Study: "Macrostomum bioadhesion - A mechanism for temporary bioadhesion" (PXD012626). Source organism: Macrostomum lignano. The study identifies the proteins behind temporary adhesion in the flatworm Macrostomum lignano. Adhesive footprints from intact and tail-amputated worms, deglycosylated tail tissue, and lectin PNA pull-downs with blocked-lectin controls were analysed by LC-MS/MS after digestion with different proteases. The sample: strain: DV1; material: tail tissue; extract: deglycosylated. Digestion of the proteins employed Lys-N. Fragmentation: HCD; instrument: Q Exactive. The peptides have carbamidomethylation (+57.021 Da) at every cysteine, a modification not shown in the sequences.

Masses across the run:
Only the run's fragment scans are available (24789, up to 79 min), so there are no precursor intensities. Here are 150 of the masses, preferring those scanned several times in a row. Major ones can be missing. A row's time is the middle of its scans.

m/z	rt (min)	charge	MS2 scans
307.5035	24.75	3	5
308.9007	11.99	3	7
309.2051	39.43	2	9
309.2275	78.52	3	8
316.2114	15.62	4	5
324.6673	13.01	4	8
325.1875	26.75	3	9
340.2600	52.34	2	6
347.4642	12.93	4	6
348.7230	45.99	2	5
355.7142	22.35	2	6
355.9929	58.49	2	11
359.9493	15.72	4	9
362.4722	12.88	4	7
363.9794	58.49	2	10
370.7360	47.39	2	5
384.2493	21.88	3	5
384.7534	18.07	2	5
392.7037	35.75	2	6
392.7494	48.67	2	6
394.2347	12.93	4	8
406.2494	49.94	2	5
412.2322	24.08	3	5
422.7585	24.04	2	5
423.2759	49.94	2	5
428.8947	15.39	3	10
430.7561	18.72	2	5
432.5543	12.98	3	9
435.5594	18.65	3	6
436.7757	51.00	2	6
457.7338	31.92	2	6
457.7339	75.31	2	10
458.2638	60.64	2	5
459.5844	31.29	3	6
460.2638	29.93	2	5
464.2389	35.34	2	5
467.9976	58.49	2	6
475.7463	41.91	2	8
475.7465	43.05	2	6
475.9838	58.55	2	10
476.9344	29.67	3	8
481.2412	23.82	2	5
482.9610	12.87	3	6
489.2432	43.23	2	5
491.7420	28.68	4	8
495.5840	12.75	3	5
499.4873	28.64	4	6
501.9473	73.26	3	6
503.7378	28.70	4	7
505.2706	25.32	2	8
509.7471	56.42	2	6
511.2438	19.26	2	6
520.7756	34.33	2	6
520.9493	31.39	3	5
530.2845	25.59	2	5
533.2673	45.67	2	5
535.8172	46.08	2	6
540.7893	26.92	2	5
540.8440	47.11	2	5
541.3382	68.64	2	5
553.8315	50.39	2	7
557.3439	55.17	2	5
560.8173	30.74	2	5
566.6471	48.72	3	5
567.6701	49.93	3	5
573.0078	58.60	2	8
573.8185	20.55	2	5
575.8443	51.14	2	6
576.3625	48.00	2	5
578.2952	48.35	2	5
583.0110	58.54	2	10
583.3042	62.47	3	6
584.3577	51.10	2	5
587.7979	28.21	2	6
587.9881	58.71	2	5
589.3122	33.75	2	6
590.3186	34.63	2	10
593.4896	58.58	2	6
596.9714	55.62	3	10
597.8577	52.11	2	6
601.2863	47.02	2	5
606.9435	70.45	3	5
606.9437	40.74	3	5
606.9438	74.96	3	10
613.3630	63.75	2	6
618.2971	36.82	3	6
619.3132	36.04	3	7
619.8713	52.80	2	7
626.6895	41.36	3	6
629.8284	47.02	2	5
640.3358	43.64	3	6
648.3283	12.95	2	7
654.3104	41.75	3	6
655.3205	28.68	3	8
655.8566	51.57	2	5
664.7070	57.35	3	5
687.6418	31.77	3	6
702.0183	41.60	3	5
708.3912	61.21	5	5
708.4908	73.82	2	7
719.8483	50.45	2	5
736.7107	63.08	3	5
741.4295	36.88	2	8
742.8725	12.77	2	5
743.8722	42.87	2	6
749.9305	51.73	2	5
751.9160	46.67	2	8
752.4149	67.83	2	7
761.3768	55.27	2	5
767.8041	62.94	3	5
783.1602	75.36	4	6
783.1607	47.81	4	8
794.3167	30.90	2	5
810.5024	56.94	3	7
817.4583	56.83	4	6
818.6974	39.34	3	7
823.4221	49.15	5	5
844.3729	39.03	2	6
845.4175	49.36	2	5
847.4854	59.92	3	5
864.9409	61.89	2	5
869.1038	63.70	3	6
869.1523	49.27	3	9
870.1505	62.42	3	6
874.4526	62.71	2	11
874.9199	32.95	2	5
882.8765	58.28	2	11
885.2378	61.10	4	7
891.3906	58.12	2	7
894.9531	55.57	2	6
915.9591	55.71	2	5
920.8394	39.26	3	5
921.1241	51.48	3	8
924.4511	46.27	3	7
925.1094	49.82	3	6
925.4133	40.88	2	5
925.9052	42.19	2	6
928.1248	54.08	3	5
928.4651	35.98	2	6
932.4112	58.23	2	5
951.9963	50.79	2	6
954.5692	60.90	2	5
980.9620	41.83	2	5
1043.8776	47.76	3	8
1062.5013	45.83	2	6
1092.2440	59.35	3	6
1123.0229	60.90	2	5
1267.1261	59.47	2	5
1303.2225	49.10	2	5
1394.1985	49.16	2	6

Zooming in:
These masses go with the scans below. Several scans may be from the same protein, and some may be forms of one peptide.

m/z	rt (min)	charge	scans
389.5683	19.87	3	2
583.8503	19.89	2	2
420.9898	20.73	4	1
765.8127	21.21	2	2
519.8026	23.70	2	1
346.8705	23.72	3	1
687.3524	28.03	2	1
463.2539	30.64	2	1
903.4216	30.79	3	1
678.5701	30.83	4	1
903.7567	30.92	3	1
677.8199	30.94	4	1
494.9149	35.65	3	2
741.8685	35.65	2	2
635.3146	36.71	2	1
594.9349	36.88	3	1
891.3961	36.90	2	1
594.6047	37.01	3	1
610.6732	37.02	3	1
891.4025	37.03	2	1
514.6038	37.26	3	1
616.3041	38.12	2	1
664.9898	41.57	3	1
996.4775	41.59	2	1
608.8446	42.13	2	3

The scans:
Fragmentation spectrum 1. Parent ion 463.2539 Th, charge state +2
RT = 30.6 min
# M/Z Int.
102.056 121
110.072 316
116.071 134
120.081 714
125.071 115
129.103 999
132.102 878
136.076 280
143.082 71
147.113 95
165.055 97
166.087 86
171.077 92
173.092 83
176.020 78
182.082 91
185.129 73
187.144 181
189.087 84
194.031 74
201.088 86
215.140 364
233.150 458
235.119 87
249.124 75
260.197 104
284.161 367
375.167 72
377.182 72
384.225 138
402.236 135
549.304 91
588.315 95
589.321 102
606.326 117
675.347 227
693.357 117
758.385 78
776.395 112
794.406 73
Ranking:
- KTATFGSTL, 0.98
Source protein: Arginine kinase (A0A1I8I065)
Assigned peaks:
- 120.081: F immonium
- 132.102: y1
- 171.077: int(ST-H2O)
- 173.092: int(TA)
- 189.087: int(ST)
- 215.140: y2-H2O
- 233.150: y2
- 249.124: int(TF)
- 284.161: b3-NH3
- 377.182: int(ATFG)
- 384.225: b4-H2O
- 402.236: b4
- 549.304: b5
- 588.315: b6-H2O
- 606.326: b6
- 675.347: b7-H2O
- 693.357: b7
- 776.395: b8-H2O
- 794.406: b8

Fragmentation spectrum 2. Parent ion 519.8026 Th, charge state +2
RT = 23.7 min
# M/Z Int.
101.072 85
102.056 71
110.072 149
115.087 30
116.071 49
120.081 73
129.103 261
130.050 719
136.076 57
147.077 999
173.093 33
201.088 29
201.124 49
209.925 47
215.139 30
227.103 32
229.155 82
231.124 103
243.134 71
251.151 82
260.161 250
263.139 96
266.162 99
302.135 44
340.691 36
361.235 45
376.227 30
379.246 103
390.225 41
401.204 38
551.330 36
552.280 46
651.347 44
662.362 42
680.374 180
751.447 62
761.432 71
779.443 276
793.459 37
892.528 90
Ranking:
- KHLTAEVLQ, 0.99
Source protein: Arginine kinase (A0A1I8I065)
Assigned peaks:
- 101.072: Q immonium
- 102.056: E immonium
- 110.072: H immonium
- 130.050: y1-NH3
- 147.077: y1
- 173.093: int(TA)
- 201.088: int(AE)
- 215.139: int(LT)
- 243.134: y2-NH3
- 251.151: int(HL)
- 260.161: y2
- 266.162: b2
- 302.135: int(TAE)
- 340.691: b6^2
- 361.235: b3-H2O
- 379.246: b3
- 390.225: b7^2
- 401.204: int(TAEV)
- 551.330: b5
- 662.362: b6-H2O
- 680.374: b6
- 751.447: a7
- 761.432: b7-H2O
- 779.443: b7
- 892.528: b8

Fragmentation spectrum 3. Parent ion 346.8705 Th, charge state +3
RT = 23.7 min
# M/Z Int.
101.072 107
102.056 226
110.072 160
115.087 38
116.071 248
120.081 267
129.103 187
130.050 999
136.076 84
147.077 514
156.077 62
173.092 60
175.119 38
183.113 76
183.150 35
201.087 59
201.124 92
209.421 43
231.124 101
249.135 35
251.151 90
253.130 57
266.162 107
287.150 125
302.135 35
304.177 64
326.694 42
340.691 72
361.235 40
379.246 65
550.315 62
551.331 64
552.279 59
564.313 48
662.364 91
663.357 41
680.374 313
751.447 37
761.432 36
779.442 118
The same neutral mass as scan 2, at another charge and at about the same time. Recurring here: that scan's b2, b3, b5, b6, b6^2, b7 and y1.
Ranking:
- KHLTAEVLQ, 0.99
Source protein: Arginine kinase (A0A1I8I065)
Assigned peaks:
- 101.072: Q immonium
- 102.056: E immonium
- 110.072: H immonium
- 130.050: y1-NH3
- 147.077: y1
- 173.092: int(TA)
- 201.087: int(AE)
- 249.135: b2-NH3
- 251.151: int(HL)
- 266.162: b2
- 302.135: int(TAE)
- 340.691: b6^2
- 361.235: b3-H2O
- 379.246: b3
- 551.331: b5
- 662.364: b6-H2O
- 680.374: b6
- 751.447: a7
- 761.432: b7-H2O
- 779.442: b7

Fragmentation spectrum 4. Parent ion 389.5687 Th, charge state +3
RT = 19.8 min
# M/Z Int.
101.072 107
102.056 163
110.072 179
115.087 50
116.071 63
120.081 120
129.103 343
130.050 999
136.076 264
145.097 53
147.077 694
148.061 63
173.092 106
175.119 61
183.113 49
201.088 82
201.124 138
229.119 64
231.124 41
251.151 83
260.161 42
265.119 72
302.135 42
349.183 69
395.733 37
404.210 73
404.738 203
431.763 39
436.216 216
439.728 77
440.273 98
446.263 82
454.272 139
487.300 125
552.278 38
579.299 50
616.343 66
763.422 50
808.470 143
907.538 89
Compared with scan 2, the neutral mass is about 128.09 Da heavier. Recurring here: scan 2's y1 and y2. Shifted by that mass, divided by the ion's charge: scan 2's b6 to 808.470 (b7 here), b6^2 to 404.738 (b7^2 here), b7 to 907.538 (b8 here), b7^2 to 454.272 (b8^2 here).
Ranking:
- KKHLTAEVLQ, 0.90
Source protein: Arginine kinase (A0A1I8I065)
Assigned peaks:
- 101.072: Q immonium
- 102.056: E immonium
- 110.072: H immonium
- 129.103: b2^2
- 130.050: y1-NH3
- 145.097: int(TA-CO)
- 147.077: y1
- 173.092: int(TA)
- 201.088: int(AE)
- 201.124: int(EV-CO)
- 229.119: int(EV)
- 251.151: int(HL)
- 260.161: y2
- 302.135: int(TAE)
- 395.733: b7-H2O^2
- 404.738: b7^2
- 454.272: b8^2
- 808.470: b7
- 907.538: b8

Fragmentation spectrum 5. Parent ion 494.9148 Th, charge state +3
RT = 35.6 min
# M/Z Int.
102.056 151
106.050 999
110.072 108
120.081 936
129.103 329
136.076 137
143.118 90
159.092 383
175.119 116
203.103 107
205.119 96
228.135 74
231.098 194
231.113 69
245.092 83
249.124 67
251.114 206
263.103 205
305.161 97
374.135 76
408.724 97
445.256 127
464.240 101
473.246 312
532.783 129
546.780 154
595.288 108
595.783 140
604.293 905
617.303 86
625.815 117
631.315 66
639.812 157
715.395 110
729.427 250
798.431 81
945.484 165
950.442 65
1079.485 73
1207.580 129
Ranking:
- KERMGLTEFDAVS, 0.99
Source protein: Arginine kinase (A0A1I8I065)
Assigned peaks:
- 102.056: E immonium
- 106.050: y1
- 120.081: F immonium
- 203.103: int(TE-CO)
- 205.119: y2
- 231.098: int(TE)
- 263.103: int(FD)
- 408.724: b7^2
- 464.240: b8-H2O^2
- 473.246: b8^2
- 546.780: b9^2
- 595.288: b10-H2O^2
- 595.783: b10-NH3^2
- 604.293: b10^2
- 639.812: b11^2
- 715.395: b6
- 798.431: b7-H2O
- 945.484: b8
- 1207.580: b10

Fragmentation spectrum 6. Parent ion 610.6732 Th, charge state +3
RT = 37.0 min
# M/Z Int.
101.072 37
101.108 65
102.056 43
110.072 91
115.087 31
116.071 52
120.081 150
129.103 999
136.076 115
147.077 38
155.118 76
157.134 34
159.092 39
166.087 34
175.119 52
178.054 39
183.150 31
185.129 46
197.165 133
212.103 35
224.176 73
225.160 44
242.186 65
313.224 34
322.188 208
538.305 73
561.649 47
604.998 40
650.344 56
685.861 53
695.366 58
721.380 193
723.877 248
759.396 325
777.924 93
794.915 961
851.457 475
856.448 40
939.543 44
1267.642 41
Ranking:
- KLAAGGQEALQRVADRF, 0.99
Source protein: Arginine kinase (A0A1I8I065)
Assigned peaks:
- 101.072: Q immonium
- 101.108: a1
- 102.056: E immonium
- 120.081: F immonium
- 157.134: int(LA-CO)
- 166.087: y1
- 185.129: int(LA)
- 224.176: b2-H2O
- 225.160: b2-NH3
- 242.186: b2
- 313.224: b3
- 322.188: y2
- 538.305: y9^2
- 604.998: p-NH3^3
- 695.366: y12^2
- 723.877: y13^2
- 759.396: y14^2
- 794.915: y15^2
- 851.457: y16^2

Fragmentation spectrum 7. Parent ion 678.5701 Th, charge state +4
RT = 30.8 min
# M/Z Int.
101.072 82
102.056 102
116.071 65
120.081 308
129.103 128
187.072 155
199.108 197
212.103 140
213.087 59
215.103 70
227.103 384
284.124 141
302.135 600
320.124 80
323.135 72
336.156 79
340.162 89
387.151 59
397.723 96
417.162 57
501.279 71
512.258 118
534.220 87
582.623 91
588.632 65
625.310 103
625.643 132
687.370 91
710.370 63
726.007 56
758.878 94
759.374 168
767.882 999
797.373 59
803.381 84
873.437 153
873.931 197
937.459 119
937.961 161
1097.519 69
Ranking:
- KRTDRHPPCTLGDPNQFGDVDPEG via the M+3 peak, 0.85
- something unlisted, 0.15
Source protein: Arginine kinase (A0A1I8I065)
Assigned peaks:
- 101.072: Q immonium
- 102.056: E immonium
- 120.081: F immonium
- 187.072: y2-H2O
- 199.108: int(PE-CO)
- 212.103: int(PN)
- 213.087: int(DP)
- 215.103: int(DV)
- 227.103: int(PE)
- 284.124: y3-H2O
- 302.135: y3
- 320.124: int(FGD)
- 340.162: int(PNQ)
- 387.151: int(GDVD)
- 397.723: b6^2
- 417.162: y4
- 501.279: b4
- 512.258: b13^3
- 582.623: b15^3
- 625.310: b10^2
- 710.370: b12^2
- 758.878: b13-H2O^2
- 759.374: b13-NH3^2
- 767.882: b13^2
- 873.437: b15^2
- 873.931: b15^2 13C
- 937.459: b16^2
- 937.961: b16^2 13C

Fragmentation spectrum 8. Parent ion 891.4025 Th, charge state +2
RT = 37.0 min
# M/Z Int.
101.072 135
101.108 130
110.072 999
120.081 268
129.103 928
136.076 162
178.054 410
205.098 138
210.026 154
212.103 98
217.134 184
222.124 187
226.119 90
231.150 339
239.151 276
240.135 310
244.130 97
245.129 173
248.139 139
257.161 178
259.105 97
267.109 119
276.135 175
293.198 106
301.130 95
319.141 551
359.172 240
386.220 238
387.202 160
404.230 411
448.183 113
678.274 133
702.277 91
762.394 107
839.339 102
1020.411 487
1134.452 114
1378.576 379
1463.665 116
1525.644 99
Ranking:
- KQFPFNPNMTEEHY, 0.99
Source protein: Arginine kinase (A0A1I8I065)
Assigned peaks:
- 101.072: Q immonium
- 101.108: a1
- 110.072: H immonium
- 120.081: F immonium
- 136.076: Y immonium
- 212.103: int(NP)
- 217.134: int(FP-CO)
- 239.151: b2-H2O
- 240.135: b2-NH3
- 245.129: int(FP)
- 248.139: int(QF-CO)
- 257.161: b2
- 267.109: int(EH)
- 276.135: int(QF)
- 301.130: y2-H2O
- 319.141: y2
- 359.172: int(PFN)
- 386.220: b3-H2O
- 387.202: b3-NH3
- 404.230: b3
- 448.183: y3
- 678.274: y5
- 702.277: int(PNMTEE)
- 762.394: b6
- 1020.411: y8
- 1134.452: y9
- 1378.576: y11
- 1463.665: b12
- 1525.644: y12

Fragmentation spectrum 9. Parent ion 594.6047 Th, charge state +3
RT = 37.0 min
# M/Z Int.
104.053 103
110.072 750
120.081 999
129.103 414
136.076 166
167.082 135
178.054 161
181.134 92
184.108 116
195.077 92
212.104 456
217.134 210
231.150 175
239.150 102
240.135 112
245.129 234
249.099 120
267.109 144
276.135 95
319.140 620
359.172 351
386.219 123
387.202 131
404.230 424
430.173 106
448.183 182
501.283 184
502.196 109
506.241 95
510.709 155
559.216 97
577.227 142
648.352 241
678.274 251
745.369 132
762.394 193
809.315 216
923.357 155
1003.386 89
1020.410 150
Same neutral mass as scan 8, at another charge and at about the same time. Recurring here: that scan's b3, b6, y2, y3, y5 and y8.
Ranking:
- KQFPFNPNMTEEHY, 0.99
Source protein: Arginine kinase (A0A1I8I065)
Assigned peaks:
- 104.053: M immonium
- 110.072: H immonium
- 120.081: F immonium
- 136.076: Y immonium
- 184.108: int(NP-CO)
- 212.104: int(NP)
- 217.134: int(FP-CO)
- 239.150: b2-H2O
- 240.135: b2-NH3
- 245.129: int(FP)
- 249.099: int(EH-H2O)
- 267.109: int(EH)
- 276.135: int(QF)
- 319.140: y2
- 359.172: int(PFN)
- 386.219: b3-H2O
- 387.202: b3-NH3
- 404.230: b3
- 430.173: y3-H2O
- 448.183: y3
- 501.283: b4
- 502.196: y8-NH3^2
- 506.241: int(FPFN)
- 510.709: y8^2
- 559.216: y4-H2O
- 577.227: y4
- 648.352: b5
- 678.274: y5
- 745.369: b6-NH3
- 762.394: b6
- 809.315: y6
- 923.357: y7
- 1003.386: y8-NH3
- 1020.410: y8

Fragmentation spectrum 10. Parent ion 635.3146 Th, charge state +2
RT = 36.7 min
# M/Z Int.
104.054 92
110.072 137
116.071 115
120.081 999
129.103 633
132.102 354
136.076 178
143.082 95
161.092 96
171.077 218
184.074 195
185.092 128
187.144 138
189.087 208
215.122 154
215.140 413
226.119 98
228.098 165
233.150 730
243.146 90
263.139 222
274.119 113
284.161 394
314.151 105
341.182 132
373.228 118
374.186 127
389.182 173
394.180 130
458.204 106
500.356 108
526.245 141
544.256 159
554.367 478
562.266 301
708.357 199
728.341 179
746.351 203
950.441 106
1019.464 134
Ranking:
- KNMSTPSFGSTL, 0.99
Source protein: Arginine kinase (A0A1I8I065)
Assigned peaks:
- 104.054: M immonium
- 120.081: F immonium
- 132.102: y1
- 161.092: int(ST-CO)
- 171.077: int(ST-H2O)
- 185.092: int(PS)
- 189.087: int(ST)
- 215.140: y2-H2O
- 226.119: b2-NH3
- 233.150: y2
- 243.146: b2
- 374.186: b3
- 389.182: int(PSFG)
- 544.256: b5-H2O
- 562.266: b5
- 708.357: y7
- 728.341: b7-H2O
- 746.351: b7
- 950.441: b9
- 1019.464: b10-H2O

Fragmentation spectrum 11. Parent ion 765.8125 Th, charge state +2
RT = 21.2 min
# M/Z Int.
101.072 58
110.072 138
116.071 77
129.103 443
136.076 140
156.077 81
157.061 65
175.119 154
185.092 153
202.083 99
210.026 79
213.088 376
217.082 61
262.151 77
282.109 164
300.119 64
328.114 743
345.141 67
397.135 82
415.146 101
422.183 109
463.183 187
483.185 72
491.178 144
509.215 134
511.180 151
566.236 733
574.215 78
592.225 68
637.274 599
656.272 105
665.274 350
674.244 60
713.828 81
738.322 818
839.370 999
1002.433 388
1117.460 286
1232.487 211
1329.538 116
Ranking: no reliable match

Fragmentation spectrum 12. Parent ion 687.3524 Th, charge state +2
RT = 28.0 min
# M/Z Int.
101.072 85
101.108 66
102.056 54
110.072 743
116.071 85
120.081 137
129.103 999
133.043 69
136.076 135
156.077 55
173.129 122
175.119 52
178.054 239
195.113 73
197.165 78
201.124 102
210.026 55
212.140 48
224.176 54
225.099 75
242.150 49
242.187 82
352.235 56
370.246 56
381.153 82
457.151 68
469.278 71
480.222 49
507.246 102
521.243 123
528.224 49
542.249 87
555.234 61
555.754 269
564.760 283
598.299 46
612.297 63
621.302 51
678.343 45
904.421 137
Ranking:
- KLQSDATCHSLL via the M+1 peak, 0.99
Source protein: a variant or close relative of Arginine kinase (A0A1I8I065)
Assigned peaks:
- 101.072: Q immonium
- 101.108: a1
- 110.072: H immonium
- 133.043: C(cam) immonium
- 173.129: int(SL-CO)
- 201.124: int(SL)
- 224.176: b2-H2O
- 225.099: int(HS)
- 242.150: int(LQ)
- 242.187: b2
- 352.235: b3-H2O
- 370.246: b3
- 469.278: y4
- 521.243: b9^2
- 555.754: b10-H2O^2
- 564.760: b10^2
- 612.297: b11-H2O^2
- 621.302: b11^2
- 678.343: p-NH3^2
- 904.421: b8

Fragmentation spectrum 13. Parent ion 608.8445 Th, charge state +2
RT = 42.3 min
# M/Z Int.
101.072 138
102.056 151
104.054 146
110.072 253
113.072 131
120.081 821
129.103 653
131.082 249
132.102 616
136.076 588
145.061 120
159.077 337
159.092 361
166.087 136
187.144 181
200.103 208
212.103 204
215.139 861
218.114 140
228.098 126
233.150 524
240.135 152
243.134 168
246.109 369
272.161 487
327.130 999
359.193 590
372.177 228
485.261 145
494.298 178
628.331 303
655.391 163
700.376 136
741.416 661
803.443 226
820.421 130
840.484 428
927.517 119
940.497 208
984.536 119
Ranking:
- KQLEELVSGTL, 0.99
Source protein: Arginine kinase (A0A1I8I065)
Assigned peaks:
- 101.072: Q immonium
- 102.056: E immonium
- 132.102: y1
- 215.139: y2-H2O
- 228.098: int(SGT-H2O)
- 233.150: y2
- 240.135: b2-NH3
- 246.109: int(SGT)
- 272.161: y3-H2O
- 359.193: y4-H2O
- 372.177: int(LEE)
- 485.261: int(LEEL)
- 628.331: b5
- 741.416: b6
- 840.484: b7
- 927.517: b8
- 984.536: b9

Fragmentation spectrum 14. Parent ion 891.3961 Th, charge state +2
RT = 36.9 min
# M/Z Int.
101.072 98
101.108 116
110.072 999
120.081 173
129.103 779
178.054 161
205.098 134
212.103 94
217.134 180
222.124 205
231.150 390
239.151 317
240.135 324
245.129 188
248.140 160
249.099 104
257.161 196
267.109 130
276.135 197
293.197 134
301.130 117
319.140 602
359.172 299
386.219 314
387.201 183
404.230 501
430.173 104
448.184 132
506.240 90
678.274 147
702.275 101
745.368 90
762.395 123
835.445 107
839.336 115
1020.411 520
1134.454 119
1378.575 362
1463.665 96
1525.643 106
The same precursor as scan 8 and at about the same time. The peaks in common include scan 8's b12, y2, y3, y5, y8, y9, y11 and y12.
Ranking:
- KQFPFNPNMTEEHY, 0.90
Source protein: Arginine kinase (A0A1I8I065)
Assigned peaks:
- 101.072: Q immonium
- 101.108: a1
- 110.072: H immonium
- 120.081: F immonium
- 212.103: int(NP)
- 217.134: int(FP-CO)
- 239.151: b2-H2O
- 240.135: b2-NH3
- 245.129: int(FP)
- 248.140: int(QF-CO)
- 249.099: int(EH-H2O)
- 257.161: b2
- 267.109: int(EH)
- 276.135: int(QF)
- 301.130: y2-H2O
- 319.140: y2
- 359.172: int(PFN)
- 386.219: b3-H2O
- 387.201: b3-NH3
- 404.230: b3
- 430.173: y3-H2O
- 448.184: y3
- 506.240: int(FPFN)
- 678.274: y5
- 702.275: int(PNMTEE)
- 745.368: b6-NH3
- 762.395: b6
- 1020.411: y8
- 1134.454: y9
- 1378.575: y11
- 1463.665: b12
- 1525.643: y12

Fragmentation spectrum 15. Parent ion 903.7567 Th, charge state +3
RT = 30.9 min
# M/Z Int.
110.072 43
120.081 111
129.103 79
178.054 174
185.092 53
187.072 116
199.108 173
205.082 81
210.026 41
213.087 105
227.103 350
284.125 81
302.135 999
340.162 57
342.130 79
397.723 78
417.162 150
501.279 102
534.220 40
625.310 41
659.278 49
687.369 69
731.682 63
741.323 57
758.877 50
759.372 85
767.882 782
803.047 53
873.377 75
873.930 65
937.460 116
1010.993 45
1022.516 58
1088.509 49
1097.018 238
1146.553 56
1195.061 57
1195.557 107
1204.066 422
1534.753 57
Ranking:
- KRTDRHPPCTLGDPNQFGDVDPEG via the M+1 peak, 0.90
Source protein: Arginine kinase (A0A1I8I065)
Assigned peaks:
- 110.072: H immonium
- 120.081: F immonium
- 185.092: int(DP-CO)
- 187.072: y2-H2O
- 199.108: int(PE-CO)
- 205.082: y2
- 213.087: int(DP)
- 227.103: int(PE)
- 284.125: y3-H2O
- 302.135: y3
- 340.162: int(PNQ)
- 342.130: int(DPE)
- 397.723: b6^2
- 417.162: y4
- 501.279: b4
- 625.310: b10^2
- 659.278: int(PNQFGD)
- 758.877: b13-H2O^2
- 759.372: b13-NH3^2
- 767.882: b13^2
- 937.460: b16^2
- 1010.993: b17^2
- 1088.509: b19-NH3^2
- 1097.018: b19^2
- 1146.553: b20^2
- 1195.061: b21-H2O^2
- 1195.557: b21-NH3^2
- 1204.066: b21^2
- 1534.753: b13

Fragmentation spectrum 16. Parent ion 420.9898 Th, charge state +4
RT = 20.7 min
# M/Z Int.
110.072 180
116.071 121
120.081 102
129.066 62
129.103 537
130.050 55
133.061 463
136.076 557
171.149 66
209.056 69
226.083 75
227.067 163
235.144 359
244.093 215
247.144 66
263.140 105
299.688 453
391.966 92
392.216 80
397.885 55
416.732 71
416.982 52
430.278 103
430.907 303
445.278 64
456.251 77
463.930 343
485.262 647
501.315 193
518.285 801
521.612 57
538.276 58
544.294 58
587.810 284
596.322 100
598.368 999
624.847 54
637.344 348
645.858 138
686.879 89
Ranking:
- KYVVSTRIRCGRSV, 0.90
Source protein: Arginine kinase (A0A1I8I065)
Assigned peaks:
- 136.076: Y immonium
- 397.885: y10^3
- 416.732: p-NH3^4
- 416.982: p-NH3^4 13C
- 430.907: y11^3
- 463.930: y12^3
- 518.285: y13^3
- 544.294: y9-NH3^2
- 587.810: y10-NH3^2
- 596.322: y10^2
- 637.344: y11-NH3^2
- 645.858: y11^2
- 686.879: y12-NH3^2

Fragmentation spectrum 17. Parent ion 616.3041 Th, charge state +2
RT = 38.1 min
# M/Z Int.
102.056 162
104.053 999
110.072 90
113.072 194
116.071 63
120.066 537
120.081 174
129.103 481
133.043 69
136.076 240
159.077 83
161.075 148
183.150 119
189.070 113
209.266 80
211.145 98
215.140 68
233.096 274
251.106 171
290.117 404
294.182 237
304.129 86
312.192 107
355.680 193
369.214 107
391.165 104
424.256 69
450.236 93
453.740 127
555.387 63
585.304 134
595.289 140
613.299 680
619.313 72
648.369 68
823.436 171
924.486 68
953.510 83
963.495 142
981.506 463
Ranking:
- KGTYYPLTGMT, 0.99
Source protein: Arginine kinase (A0A1I8I065)
Assigned peaks:
- 102.056: y1-H2O
- 104.053: M immonium
- 120.066: y1
- 136.076: Y immonium
- 159.077: int(GT)
- 161.075: int(GM-CO)
- 183.150: int(PL-CO)
- 189.070: int(GM)
- 211.145: int(PL)
- 215.140: int(LT)
- 233.096: y2-H2O
- 251.106: y2
- 290.117: y3-H2O
- 294.182: int(PLT-H2O)
- 312.192: int(PLT)
- 355.680: b6^2
- 369.214: int(PLTG)
- 391.165: y4-H2O
- 450.236: b4
- 453.740: b8-H2O^2
- 585.304: a5
- 595.289: b5-H2O
- 613.299: b5
- 619.313: y6
- 823.436: b7
- 924.486: b8
- 953.510: a9
- 963.495: b9-H2O
- 981.506: b9

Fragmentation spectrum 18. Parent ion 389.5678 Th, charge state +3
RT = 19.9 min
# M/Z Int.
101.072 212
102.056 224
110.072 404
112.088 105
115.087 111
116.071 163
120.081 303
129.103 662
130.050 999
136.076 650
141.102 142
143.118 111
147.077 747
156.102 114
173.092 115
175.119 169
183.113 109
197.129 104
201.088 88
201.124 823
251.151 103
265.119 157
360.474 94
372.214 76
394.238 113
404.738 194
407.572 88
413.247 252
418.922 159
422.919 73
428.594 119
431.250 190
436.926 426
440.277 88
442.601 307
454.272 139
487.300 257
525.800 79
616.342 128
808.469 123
Same precursor as scan 4 and at about the same time. The peaks in common include that scan's b2^2, b7, b7^2, b8^2 and y1.
Ranking:
- KKHLTAEVLQ, 0.90
Source protein: Arginine kinase (A0A1I8I065)
Assigned peaks:
- 101.072: Q immonium
- 102.056: E immonium
- 110.072: H immonium
- 129.103: b2^2
- 130.050: y1-NH3
- 147.077: y1
- 404.738: b7^2
- 454.272: b8^2
- 808.469: b7

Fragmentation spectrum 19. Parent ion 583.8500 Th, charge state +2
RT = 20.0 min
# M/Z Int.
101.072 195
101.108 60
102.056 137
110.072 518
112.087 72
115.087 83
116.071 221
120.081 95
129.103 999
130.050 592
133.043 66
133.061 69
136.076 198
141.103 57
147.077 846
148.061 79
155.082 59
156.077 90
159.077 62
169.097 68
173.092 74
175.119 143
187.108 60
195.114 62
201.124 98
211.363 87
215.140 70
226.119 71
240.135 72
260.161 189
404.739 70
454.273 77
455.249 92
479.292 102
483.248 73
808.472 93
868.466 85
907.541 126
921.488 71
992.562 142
The same neutral mass as scan 4, at another charge and at about the same time. The peaks in common include scan 4's b7, b7^2, b8, b8^2, y1 and y2.
Ranking:
- KKHLTAEVLQ, 0.90
Source protein: Arginine kinase (A0A1I8I065)
Assigned peaks:
- 101.072: Q immonium
- 101.108: a1
- 102.056: E immonium
- 110.072: H immonium
- 130.050: y1-NH3
- 147.077: y1
- 155.082: int(TA-H2O)
- 173.092: int(TA)
- 215.140: int(LT)
- 260.161: y2
- 404.739: b7^2
- 454.273: b8^2
- 808.472: b7
- 907.541: b8

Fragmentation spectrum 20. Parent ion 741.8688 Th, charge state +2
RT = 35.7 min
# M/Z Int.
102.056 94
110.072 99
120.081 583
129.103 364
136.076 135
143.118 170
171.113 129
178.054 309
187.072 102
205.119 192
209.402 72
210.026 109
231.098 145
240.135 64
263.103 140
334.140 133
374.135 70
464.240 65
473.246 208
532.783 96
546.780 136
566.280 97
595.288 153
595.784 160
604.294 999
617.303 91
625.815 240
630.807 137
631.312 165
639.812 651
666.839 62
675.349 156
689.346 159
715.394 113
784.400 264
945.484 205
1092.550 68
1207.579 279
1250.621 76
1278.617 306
The same neutral mass as scan 5, at another charge and at about the same time. Recurring here: that scan's b6, b8, b8^2, b9^2, b10, b10^2, b11^2 and y2.
Ranking:
- KERMGLTEFDAVS, 0.99
Source protein: Arginine kinase (A0A1I8I065)
Assigned peaks:
- 102.056: E immonium
- 120.081: F immonium
- 143.118: int(GL-CO)
- 171.113: int(GL)
- 187.072: int(DA)
- 205.119: y2
- 231.098: int(TE)
- 240.135: b2-H2O
- 263.103: int(FD)
- 334.140: int(FDA)
- 464.240: b8-H2O^2
- 473.246: b8^2
- 546.780: b9^2
- 595.288: b10-H2O^2
- 595.784: b10-NH3^2
- 604.294: b10^2
- 630.807: b11-H2O^2
- 631.312: b11-H2O^2 13C
- 639.812: b11^2
- 689.346: b12^2
- 715.394: b6
- 945.484: b8
- 1092.550: b9
- 1207.579: b10
- 1250.621: a11
- 1278.617: b11

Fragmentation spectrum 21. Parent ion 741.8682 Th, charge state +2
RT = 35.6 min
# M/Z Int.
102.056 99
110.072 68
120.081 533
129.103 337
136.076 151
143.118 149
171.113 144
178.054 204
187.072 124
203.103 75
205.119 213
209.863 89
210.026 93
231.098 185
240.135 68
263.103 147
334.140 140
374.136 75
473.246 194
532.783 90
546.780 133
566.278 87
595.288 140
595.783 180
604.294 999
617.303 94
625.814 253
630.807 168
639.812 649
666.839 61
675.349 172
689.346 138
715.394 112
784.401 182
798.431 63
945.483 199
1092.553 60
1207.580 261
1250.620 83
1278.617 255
The same neutral mass as scan 5, in a different charge state and at about the same time. The peaks in common include scan 5's b6, b8, b8^2, b9^2, b10, b10^2, b11^2 and y2.
Ranking:
- KERMGLTEFDAVS, 0.99
Source protein: Arginine kinase (A0A1I8I065)
Assigned peaks:
- 102.056: E immonium
- 120.081: F immonium
- 143.118: int(GL-CO)
- 171.113: int(GL)
- 187.072: int(DA)
- 203.103: int(TE-CO)
- 205.119: y2
- 231.098: int(TE)
- 240.135: b2-H2O
- 263.103: int(FD)
- 334.140: int(FDA)
- 473.246: b8^2
- 546.780: b9^2
- 595.288: b10-H2O^2
- 595.783: b10-NH3^2
- 604.294: b10^2
- 630.807: b11-H2O^2
- 639.812: b11^2
- 689.346: b12^2
- 715.394: b6
- 798.431: b7-H2O
- 945.483: b8
- 1092.553: b9
- 1207.580: b10
- 1250.620: a11
- 1278.617: b11

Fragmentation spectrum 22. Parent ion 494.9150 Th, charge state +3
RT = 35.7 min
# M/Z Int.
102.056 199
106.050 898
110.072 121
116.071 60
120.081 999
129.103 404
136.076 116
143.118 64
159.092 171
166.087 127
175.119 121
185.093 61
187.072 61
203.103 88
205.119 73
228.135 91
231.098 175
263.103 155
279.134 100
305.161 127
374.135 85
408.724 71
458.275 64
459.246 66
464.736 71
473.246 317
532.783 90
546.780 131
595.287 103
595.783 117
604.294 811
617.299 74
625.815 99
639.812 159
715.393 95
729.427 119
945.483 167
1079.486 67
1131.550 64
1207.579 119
The same neutral mass as scan 20, in a different charge state and at about the same time. Recurring here: scan 20's b6, b8, b8^2, b9^2, b10, b10^2, b11^2 and y2.
Ranking:
- KERMGLTEFDAVS, 0.99
Source protein: Arginine kinase (A0A1I8I065)
Assigned peaks:
- 102.056: E immonium
- 106.050: y1
- 120.081: F immonium
- 187.072: int(DA)
- 203.103: int(TE-CO)
- 205.119: y2
- 231.098: int(TE)
- 263.103: int(FD)
- 408.724: b7^2
- 464.736: b8-NH3^2
- 473.246: b8^2
- 546.780: b9^2
- 595.287: b10-H2O^2
- 595.783: b10-NH3^2
- 604.294: b10^2
- 639.812: b11^2
- 715.393: b6
- 945.483: b8
- 1207.579: b10

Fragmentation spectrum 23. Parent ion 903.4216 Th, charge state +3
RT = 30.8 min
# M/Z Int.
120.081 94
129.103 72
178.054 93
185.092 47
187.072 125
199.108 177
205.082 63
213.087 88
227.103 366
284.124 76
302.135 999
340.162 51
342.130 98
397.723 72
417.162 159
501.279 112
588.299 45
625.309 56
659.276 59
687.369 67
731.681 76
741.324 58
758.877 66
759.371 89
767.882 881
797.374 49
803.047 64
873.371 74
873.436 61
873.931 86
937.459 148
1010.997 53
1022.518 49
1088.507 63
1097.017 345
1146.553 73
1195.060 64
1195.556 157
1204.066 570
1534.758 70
Ranking:
- KRTDRHPPCTLGDPNQFGDVDPEG, 0.90
Source protein: Arginine kinase (A0A1I8I065)
Assigned peaks:
- 120.081: F immonium
- 185.092: int(DP-CO)
- 187.072: y2-H2O
- 199.108: int(PE-CO)
- 205.082: y2
- 213.087: int(DP)
- 227.103: int(PE)
- 284.124: y3-H2O
- 302.135: y3
- 340.162: int(PNQ)
- 342.130: int(DPE)
- 397.723: b6^2
- 417.162: y4
- 501.279: b4
- 659.276: int(PNQFGD)
- 758.877: b13-H2O^2
- 759.371: b13-NH3^2
- 767.882: b13^2
- 873.436: b15^2
- 873.931: b15^2 13C
- 937.459: b16^2
- 1010.997: b17^2
- 1088.507: b19-NH3^2
- 1097.017: b19^2
- 1146.553: b20^2
- 1195.060: b21-H2O^2
- 1195.556: b21-NH3^2
- 1204.066: b21^2
- 1534.758: b13

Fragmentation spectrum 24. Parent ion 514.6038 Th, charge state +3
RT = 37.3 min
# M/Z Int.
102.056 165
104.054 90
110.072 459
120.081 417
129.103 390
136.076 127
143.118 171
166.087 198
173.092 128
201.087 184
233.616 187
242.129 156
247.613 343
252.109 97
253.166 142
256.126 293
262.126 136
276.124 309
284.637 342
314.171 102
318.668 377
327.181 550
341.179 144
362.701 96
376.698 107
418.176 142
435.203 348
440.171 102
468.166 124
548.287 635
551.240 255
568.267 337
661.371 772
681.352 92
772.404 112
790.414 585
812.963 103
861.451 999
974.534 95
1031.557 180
Ranking:
- KMNHGIAELIRME, 0.99
Source protein: Arginine kinase (A0A1I8I065)
Assigned peaks:
- 102.056: E immonium
- 104.054: M immonium
- 110.072: H immonium
- 173.092: int(AE-CO)
- 201.087: int(AE)
- 247.613: b4-NH3^2
- 252.109: int(NH)
- 256.126: b4^2
- 276.124: b5-NH3^2
- 284.637: b5^2
- 314.171: int(IAE)
- 341.179: b6^2
- 376.698: b7^2
- 418.176: y3-NH3
- 435.203: y3
- 440.171: int(MNHG)
- 548.287: y4
- 551.240: b5-NH3
- 568.267: b5
- 661.371: y5
- 681.352: b6
- 772.404: y6-H2O
- 790.414: y6
- 861.451: y7
- 974.534: y8
- 1031.557: y9

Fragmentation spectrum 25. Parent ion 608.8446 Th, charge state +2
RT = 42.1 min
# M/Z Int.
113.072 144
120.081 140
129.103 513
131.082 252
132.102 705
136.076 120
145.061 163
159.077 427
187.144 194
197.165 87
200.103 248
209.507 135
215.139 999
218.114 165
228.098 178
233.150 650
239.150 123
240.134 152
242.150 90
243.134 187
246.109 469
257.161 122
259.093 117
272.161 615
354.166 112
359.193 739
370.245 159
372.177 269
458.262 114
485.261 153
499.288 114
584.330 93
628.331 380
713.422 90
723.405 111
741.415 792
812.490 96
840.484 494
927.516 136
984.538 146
Same precursor as scan 13 and at about the same time. The peaks in common include scan 13's b5, b6, b7, b8, b9, y1 and y2.
Ranking:
- KQLEELVSGTL, 0.99
Source protein: Arginine kinase (A0A1I8I065)
Assigned peaks:
- 131.082: int(GT-CO)
- 132.102: y1
- 145.061: int(SG)
- 159.077: int(GT)
- 215.139: y2-H2O
- 228.098: int(SGT-H2O)
- 233.150: y2
- 239.150: b2-H2O
- 240.134: b2-NH3
- 242.150: int(QL)
- 243.134: int(LE)
- 246.109: int(SGT)
- 257.161: b2
- 259.093: int(EE)
- 272.161: y3-H2O
- 354.166: int(LEE-H2O)
- 359.193: y4-H2O
- 370.245: b3
- 372.177: int(LEE)
- 458.262: y5-H2O
- 485.261: int(LEEL)
- 499.288: b4
- 628.331: b5
- 713.422: a6
- 723.405: b6-H2O
- 741.415: b6
- 812.490: a7
- 840.484: b7
- 927.516: b8
- 984.538: b9

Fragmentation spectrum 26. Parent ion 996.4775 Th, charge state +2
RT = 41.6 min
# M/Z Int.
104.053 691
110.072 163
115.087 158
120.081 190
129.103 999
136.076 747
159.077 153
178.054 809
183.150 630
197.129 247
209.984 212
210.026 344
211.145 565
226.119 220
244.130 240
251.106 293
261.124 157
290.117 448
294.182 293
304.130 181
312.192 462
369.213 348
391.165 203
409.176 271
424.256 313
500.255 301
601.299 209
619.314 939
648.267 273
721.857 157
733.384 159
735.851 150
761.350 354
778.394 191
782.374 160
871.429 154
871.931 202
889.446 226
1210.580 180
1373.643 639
Against scan 17, the neutral mass is about 760.35 Da heavier. The peaks in common include scan 17's y2 and y6. Shifted by that mass, divided by the ion's charge: that scan's b4 to 1210.580 (b11 here), b5 to 1373.643 (b12 here), b6^2 to 735.851 (b13^2 here).
Ranking:
- KDMSGELKGTYYPLTGMT, 0.99
Source protein: Arginine kinase (A0A1I8I065)
Assigned peaks:
- 104.053: M immonium
- 136.076: Y immonium
- 159.077: int(GT)
- 183.150: int(PL-CO)
- 211.145: int(PL)
- 226.119: b2-H2O
- 244.130: b2
- 251.106: y2
- 261.124: int(YP)
- 290.117: y3-H2O
- 294.182: int(PLT-H2O)
- 312.192: int(PLT)
- 369.213: int(PLTG)
- 391.165: y4-H2O
- 409.176: y4
- 500.255: int(PLTGM)
- 601.299: y6-H2O
- 619.314: y6
- 648.267: b6
- 735.851: b13^2
- 761.350: b7
- 782.374: y7
- 871.429: b16^2
- 871.931: b16^2 13C
- 889.446: b8
- 1210.580: b11
- 1373.643: b12

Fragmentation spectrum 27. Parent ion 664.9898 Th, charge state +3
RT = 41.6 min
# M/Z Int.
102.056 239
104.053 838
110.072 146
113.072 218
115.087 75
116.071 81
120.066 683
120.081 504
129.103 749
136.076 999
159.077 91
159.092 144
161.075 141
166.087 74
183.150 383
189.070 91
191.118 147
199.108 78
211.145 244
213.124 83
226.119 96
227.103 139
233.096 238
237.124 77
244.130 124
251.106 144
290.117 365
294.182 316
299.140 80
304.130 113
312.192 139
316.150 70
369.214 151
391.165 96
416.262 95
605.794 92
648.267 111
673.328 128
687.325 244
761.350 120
Ranking:
- KDMSGELKGTYYPLTGMT via the M+1 peak, 0.90
Source protein: Arginine kinase (A0A1I8I065)
Assigned peaks:
- 102.056: y1-H2O
- 104.053: M immonium
- 120.066: y1
- 136.076: Y immonium
- 159.077: int(GT)
- 161.075: int(GM-CO)
- 183.150: int(PL-CO)
- 189.070: int(GM)
- 211.145: int(PL)
- 226.119: b2-H2O
- 227.103: b2-NH3
- 233.096: y2-H2O
- 244.130: b2
- 251.106: y2
- 290.117: y3-H2O
- 294.182: int(PLT-H2O)
- 312.192: int(PLT)
- 369.214: int(PLTG)
- 391.165: y4-H2O
- 605.794: b11^2
- 648.267: b6
- 687.325: b12^2
- 761.350: b7

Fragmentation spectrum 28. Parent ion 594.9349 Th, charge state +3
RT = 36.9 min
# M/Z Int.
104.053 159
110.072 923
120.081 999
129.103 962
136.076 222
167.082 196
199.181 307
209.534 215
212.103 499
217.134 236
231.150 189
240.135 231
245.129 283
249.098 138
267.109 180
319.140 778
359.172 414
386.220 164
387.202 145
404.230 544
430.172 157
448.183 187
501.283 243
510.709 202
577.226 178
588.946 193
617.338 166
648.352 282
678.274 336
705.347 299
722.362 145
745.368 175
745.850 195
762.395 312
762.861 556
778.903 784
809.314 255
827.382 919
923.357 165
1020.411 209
Ranking:
- KQFPFNPNMTEEHY via the M+1 peak, 0.85
- something unlisted, 0.15
Source protein: Arginine kinase (A0A1I8I065)
Assigned peaks:
- 104.053: M immonium
- 110.072: H immonium
- 120.081: F immonium
- 136.076: Y immonium
- 212.103: int(NP)
- 217.134: int(FP-CO)
- 240.135: b2-NH3
- 245.129: int(FP)
- 249.098: int(EH-H2O)
- 267.109: int(EH)
- 319.140: y2
- 359.172: int(PFN)
- 386.220: b3-H2O
- 387.202: b3-NH3
- 404.230: b3
- 430.172: y3-H2O
- 448.183: y3
- 501.283: b4
- 510.709: y8^2
- 577.226: y4
- 648.352: b5
- 678.274: y5
- 745.368: b6-NH3
- 762.395: b6
- 809.314: y6
- 923.357: y7
- 1020.411: y8

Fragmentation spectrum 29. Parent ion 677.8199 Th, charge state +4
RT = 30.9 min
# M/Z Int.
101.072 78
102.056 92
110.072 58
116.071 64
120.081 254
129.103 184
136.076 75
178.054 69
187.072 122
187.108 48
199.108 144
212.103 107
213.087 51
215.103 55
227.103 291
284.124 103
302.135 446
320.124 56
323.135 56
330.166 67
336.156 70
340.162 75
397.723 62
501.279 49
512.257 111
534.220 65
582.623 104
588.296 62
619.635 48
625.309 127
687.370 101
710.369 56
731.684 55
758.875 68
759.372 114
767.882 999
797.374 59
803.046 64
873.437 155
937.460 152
Same neutral mass as scan 23, at another charge and at about the same time. Shared peaks include that scan's b4, b6^2, b13^2, b15^2, b16^2 and y3.
Ranking:
- KRTDRHPPCTLGDPNQFGDVDPEG, 0.90
Source protein: Arginine kinase (A0A1I8I065)
Assigned peaks:
- 101.072: Q immonium
- 102.056: E immonium
- 110.072: H immonium
- 120.081: F immonium
- 187.072: y2-H2O
- 187.108: int(DV-CO)
- 199.108: int(PE-CO)
- 212.103: int(PN)
- 213.087: int(DP)
- 215.103: int(DV)
- 227.103: int(PE)
- 284.124: y3-H2O
- 302.135: y3
- 320.124: int(FGD)
- 340.162: int(PNQ)
- 397.723: b6^2
- 501.279: b4
- 512.257: b13^3
- 582.623: b15^3
- 625.309: b10^2
- 710.369: b12^2
- 731.684: b19^3
- 758.875: b13-H2O^2
- 759.372: b13-NH3^2
- 767.882: b13^2
- 803.046: b21^3
- 873.437: b15^2
- 937.460: b16^2

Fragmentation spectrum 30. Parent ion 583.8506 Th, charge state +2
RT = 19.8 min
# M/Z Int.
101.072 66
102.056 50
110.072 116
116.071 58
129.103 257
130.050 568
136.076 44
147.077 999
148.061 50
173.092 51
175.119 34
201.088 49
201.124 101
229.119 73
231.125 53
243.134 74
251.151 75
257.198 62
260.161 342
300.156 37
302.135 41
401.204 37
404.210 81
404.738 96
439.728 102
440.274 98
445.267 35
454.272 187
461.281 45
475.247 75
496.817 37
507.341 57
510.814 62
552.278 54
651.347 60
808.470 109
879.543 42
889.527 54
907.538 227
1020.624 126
The same precursor as scan 19 and at about the same time. Shared peaks include scan 19's b7, b7^2, b8, b8^2, y1 and y2.
Ranking:
- KKHLTAEVLQ, 0.99
Source protein: Arginine kinase (A0A1I8I065)
Assigned peaks:
- 101.072: Q immonium
- 102.056: E immonium
- 110.072: H immonium
- 130.050: y1-NH3
- 147.077: y1
- 173.092: int(TA)
- 201.088: int(AE)
- 201.124: int(EV-CO)
- 229.119: int(EV)
- 243.134: y2-NH3
- 251.151: int(HL)
- 257.198: b2
- 260.161: y2
- 300.156: int(AEV)
- 302.135: int(TAE)
- 401.204: int(TAEV)
- 404.738: b7^2
- 445.267: b8-H2O^2
- 454.272: b8^2
- 507.341: b4
- 510.814: b9^2
- 808.470: b7
- 879.543: a8
- 889.527: b8-H2O
- 907.538: b8
- 1020.624: b9

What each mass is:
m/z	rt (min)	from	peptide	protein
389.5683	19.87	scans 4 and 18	KKHLTAEVLQ	Arginine kinase (A0A1I8I065)
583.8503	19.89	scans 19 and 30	KKHLTAEVLQ	Arginine kinase (A0A1I8I065)
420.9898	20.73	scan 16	KYVVSTRIRCGRSV	Arginine kinase (A0A1I8I065)
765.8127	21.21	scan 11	unlabelled	-
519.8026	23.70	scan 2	KHLTAEVLQ	Arginine kinase (A0A1I8I065)
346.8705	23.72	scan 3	KHLTAEVLQ	Arginine kinase (A0A1I8I065)
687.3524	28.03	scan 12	KLQSDATCHSLL via the M+1 peak	a variant or close relative of Arginine kinase (A0A1I8I065)
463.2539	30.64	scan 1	KTATFGSTL	Arginine kinase (A0A1I8I065)
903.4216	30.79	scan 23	KRTDRHPPCTLGDPNQFGDVDPEG	Arginine kinase (A0A1I8I065)
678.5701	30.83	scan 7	KRTDRHPPCTLGDPNQFGDVDPEG via the M+3 peak	Arginine kinase (A0A1I8I065)
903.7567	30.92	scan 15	KRTDRHPPCTLGDPNQFGDVDPEG via the M+1 peak	Arginine kinase (A0A1I8I065)
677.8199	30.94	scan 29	KRTDRHPPCTLGDPNQFGDVDPEG	Arginine kinase (A0A1I8I065)
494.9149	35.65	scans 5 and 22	KERMGLTEFDAVS	Arginine kinase (A0A1I8I065)
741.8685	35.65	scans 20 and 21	KERMGLTEFDAVS	Arginine kinase (A0A1I8I065)
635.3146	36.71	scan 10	KNMSTPSFGSTL	Arginine kinase (A0A1I8I065)
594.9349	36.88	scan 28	KQFPFNPNMTEEHY via the M+1 peak	Arginine kinase (A0A1I8I065)
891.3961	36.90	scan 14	KQFPFNPNMTEEHY	Arginine kinase (A0A1I8I065)
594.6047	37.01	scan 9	KQFPFNPNMTEEHY	Arginine kinase (A0A1I8I065)
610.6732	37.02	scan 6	KLAAGGQEALQRVADRF	Arginine kinase (A0A1I8I065)
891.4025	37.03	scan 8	KQFPFNPNMTEEHY	Arginine kinase (A0A1I8I065)
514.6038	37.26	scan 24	KMNHGIAELIRME	Arginine kinase (A0A1I8I065)
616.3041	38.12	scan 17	KGTYYPLTGMT	Arginine kinase (A0A1I8I065)
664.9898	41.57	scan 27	KDMSGELKGTYYPLTGMT via the M+1 peak	Arginine kinase (A0A1I8I065)
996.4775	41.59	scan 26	KDMSGELKGTYYPLTGMT	Arginine kinase (A0A1I8I065)
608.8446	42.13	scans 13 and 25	KQLEELVSGTL	Arginine kinase (A0A1I8I065)

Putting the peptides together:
- Scans 1, 2, 3, 4, 5, 6, 7, 8, 9, 10, 12, 13, 14, 15, 16, 17, 18, 19, 20, 21, 22, 23, 24, 25, 26, 27, 28, 29 and 30: 14 peptides of Arginine kinase (A0A1I8I065) or of its close relatives.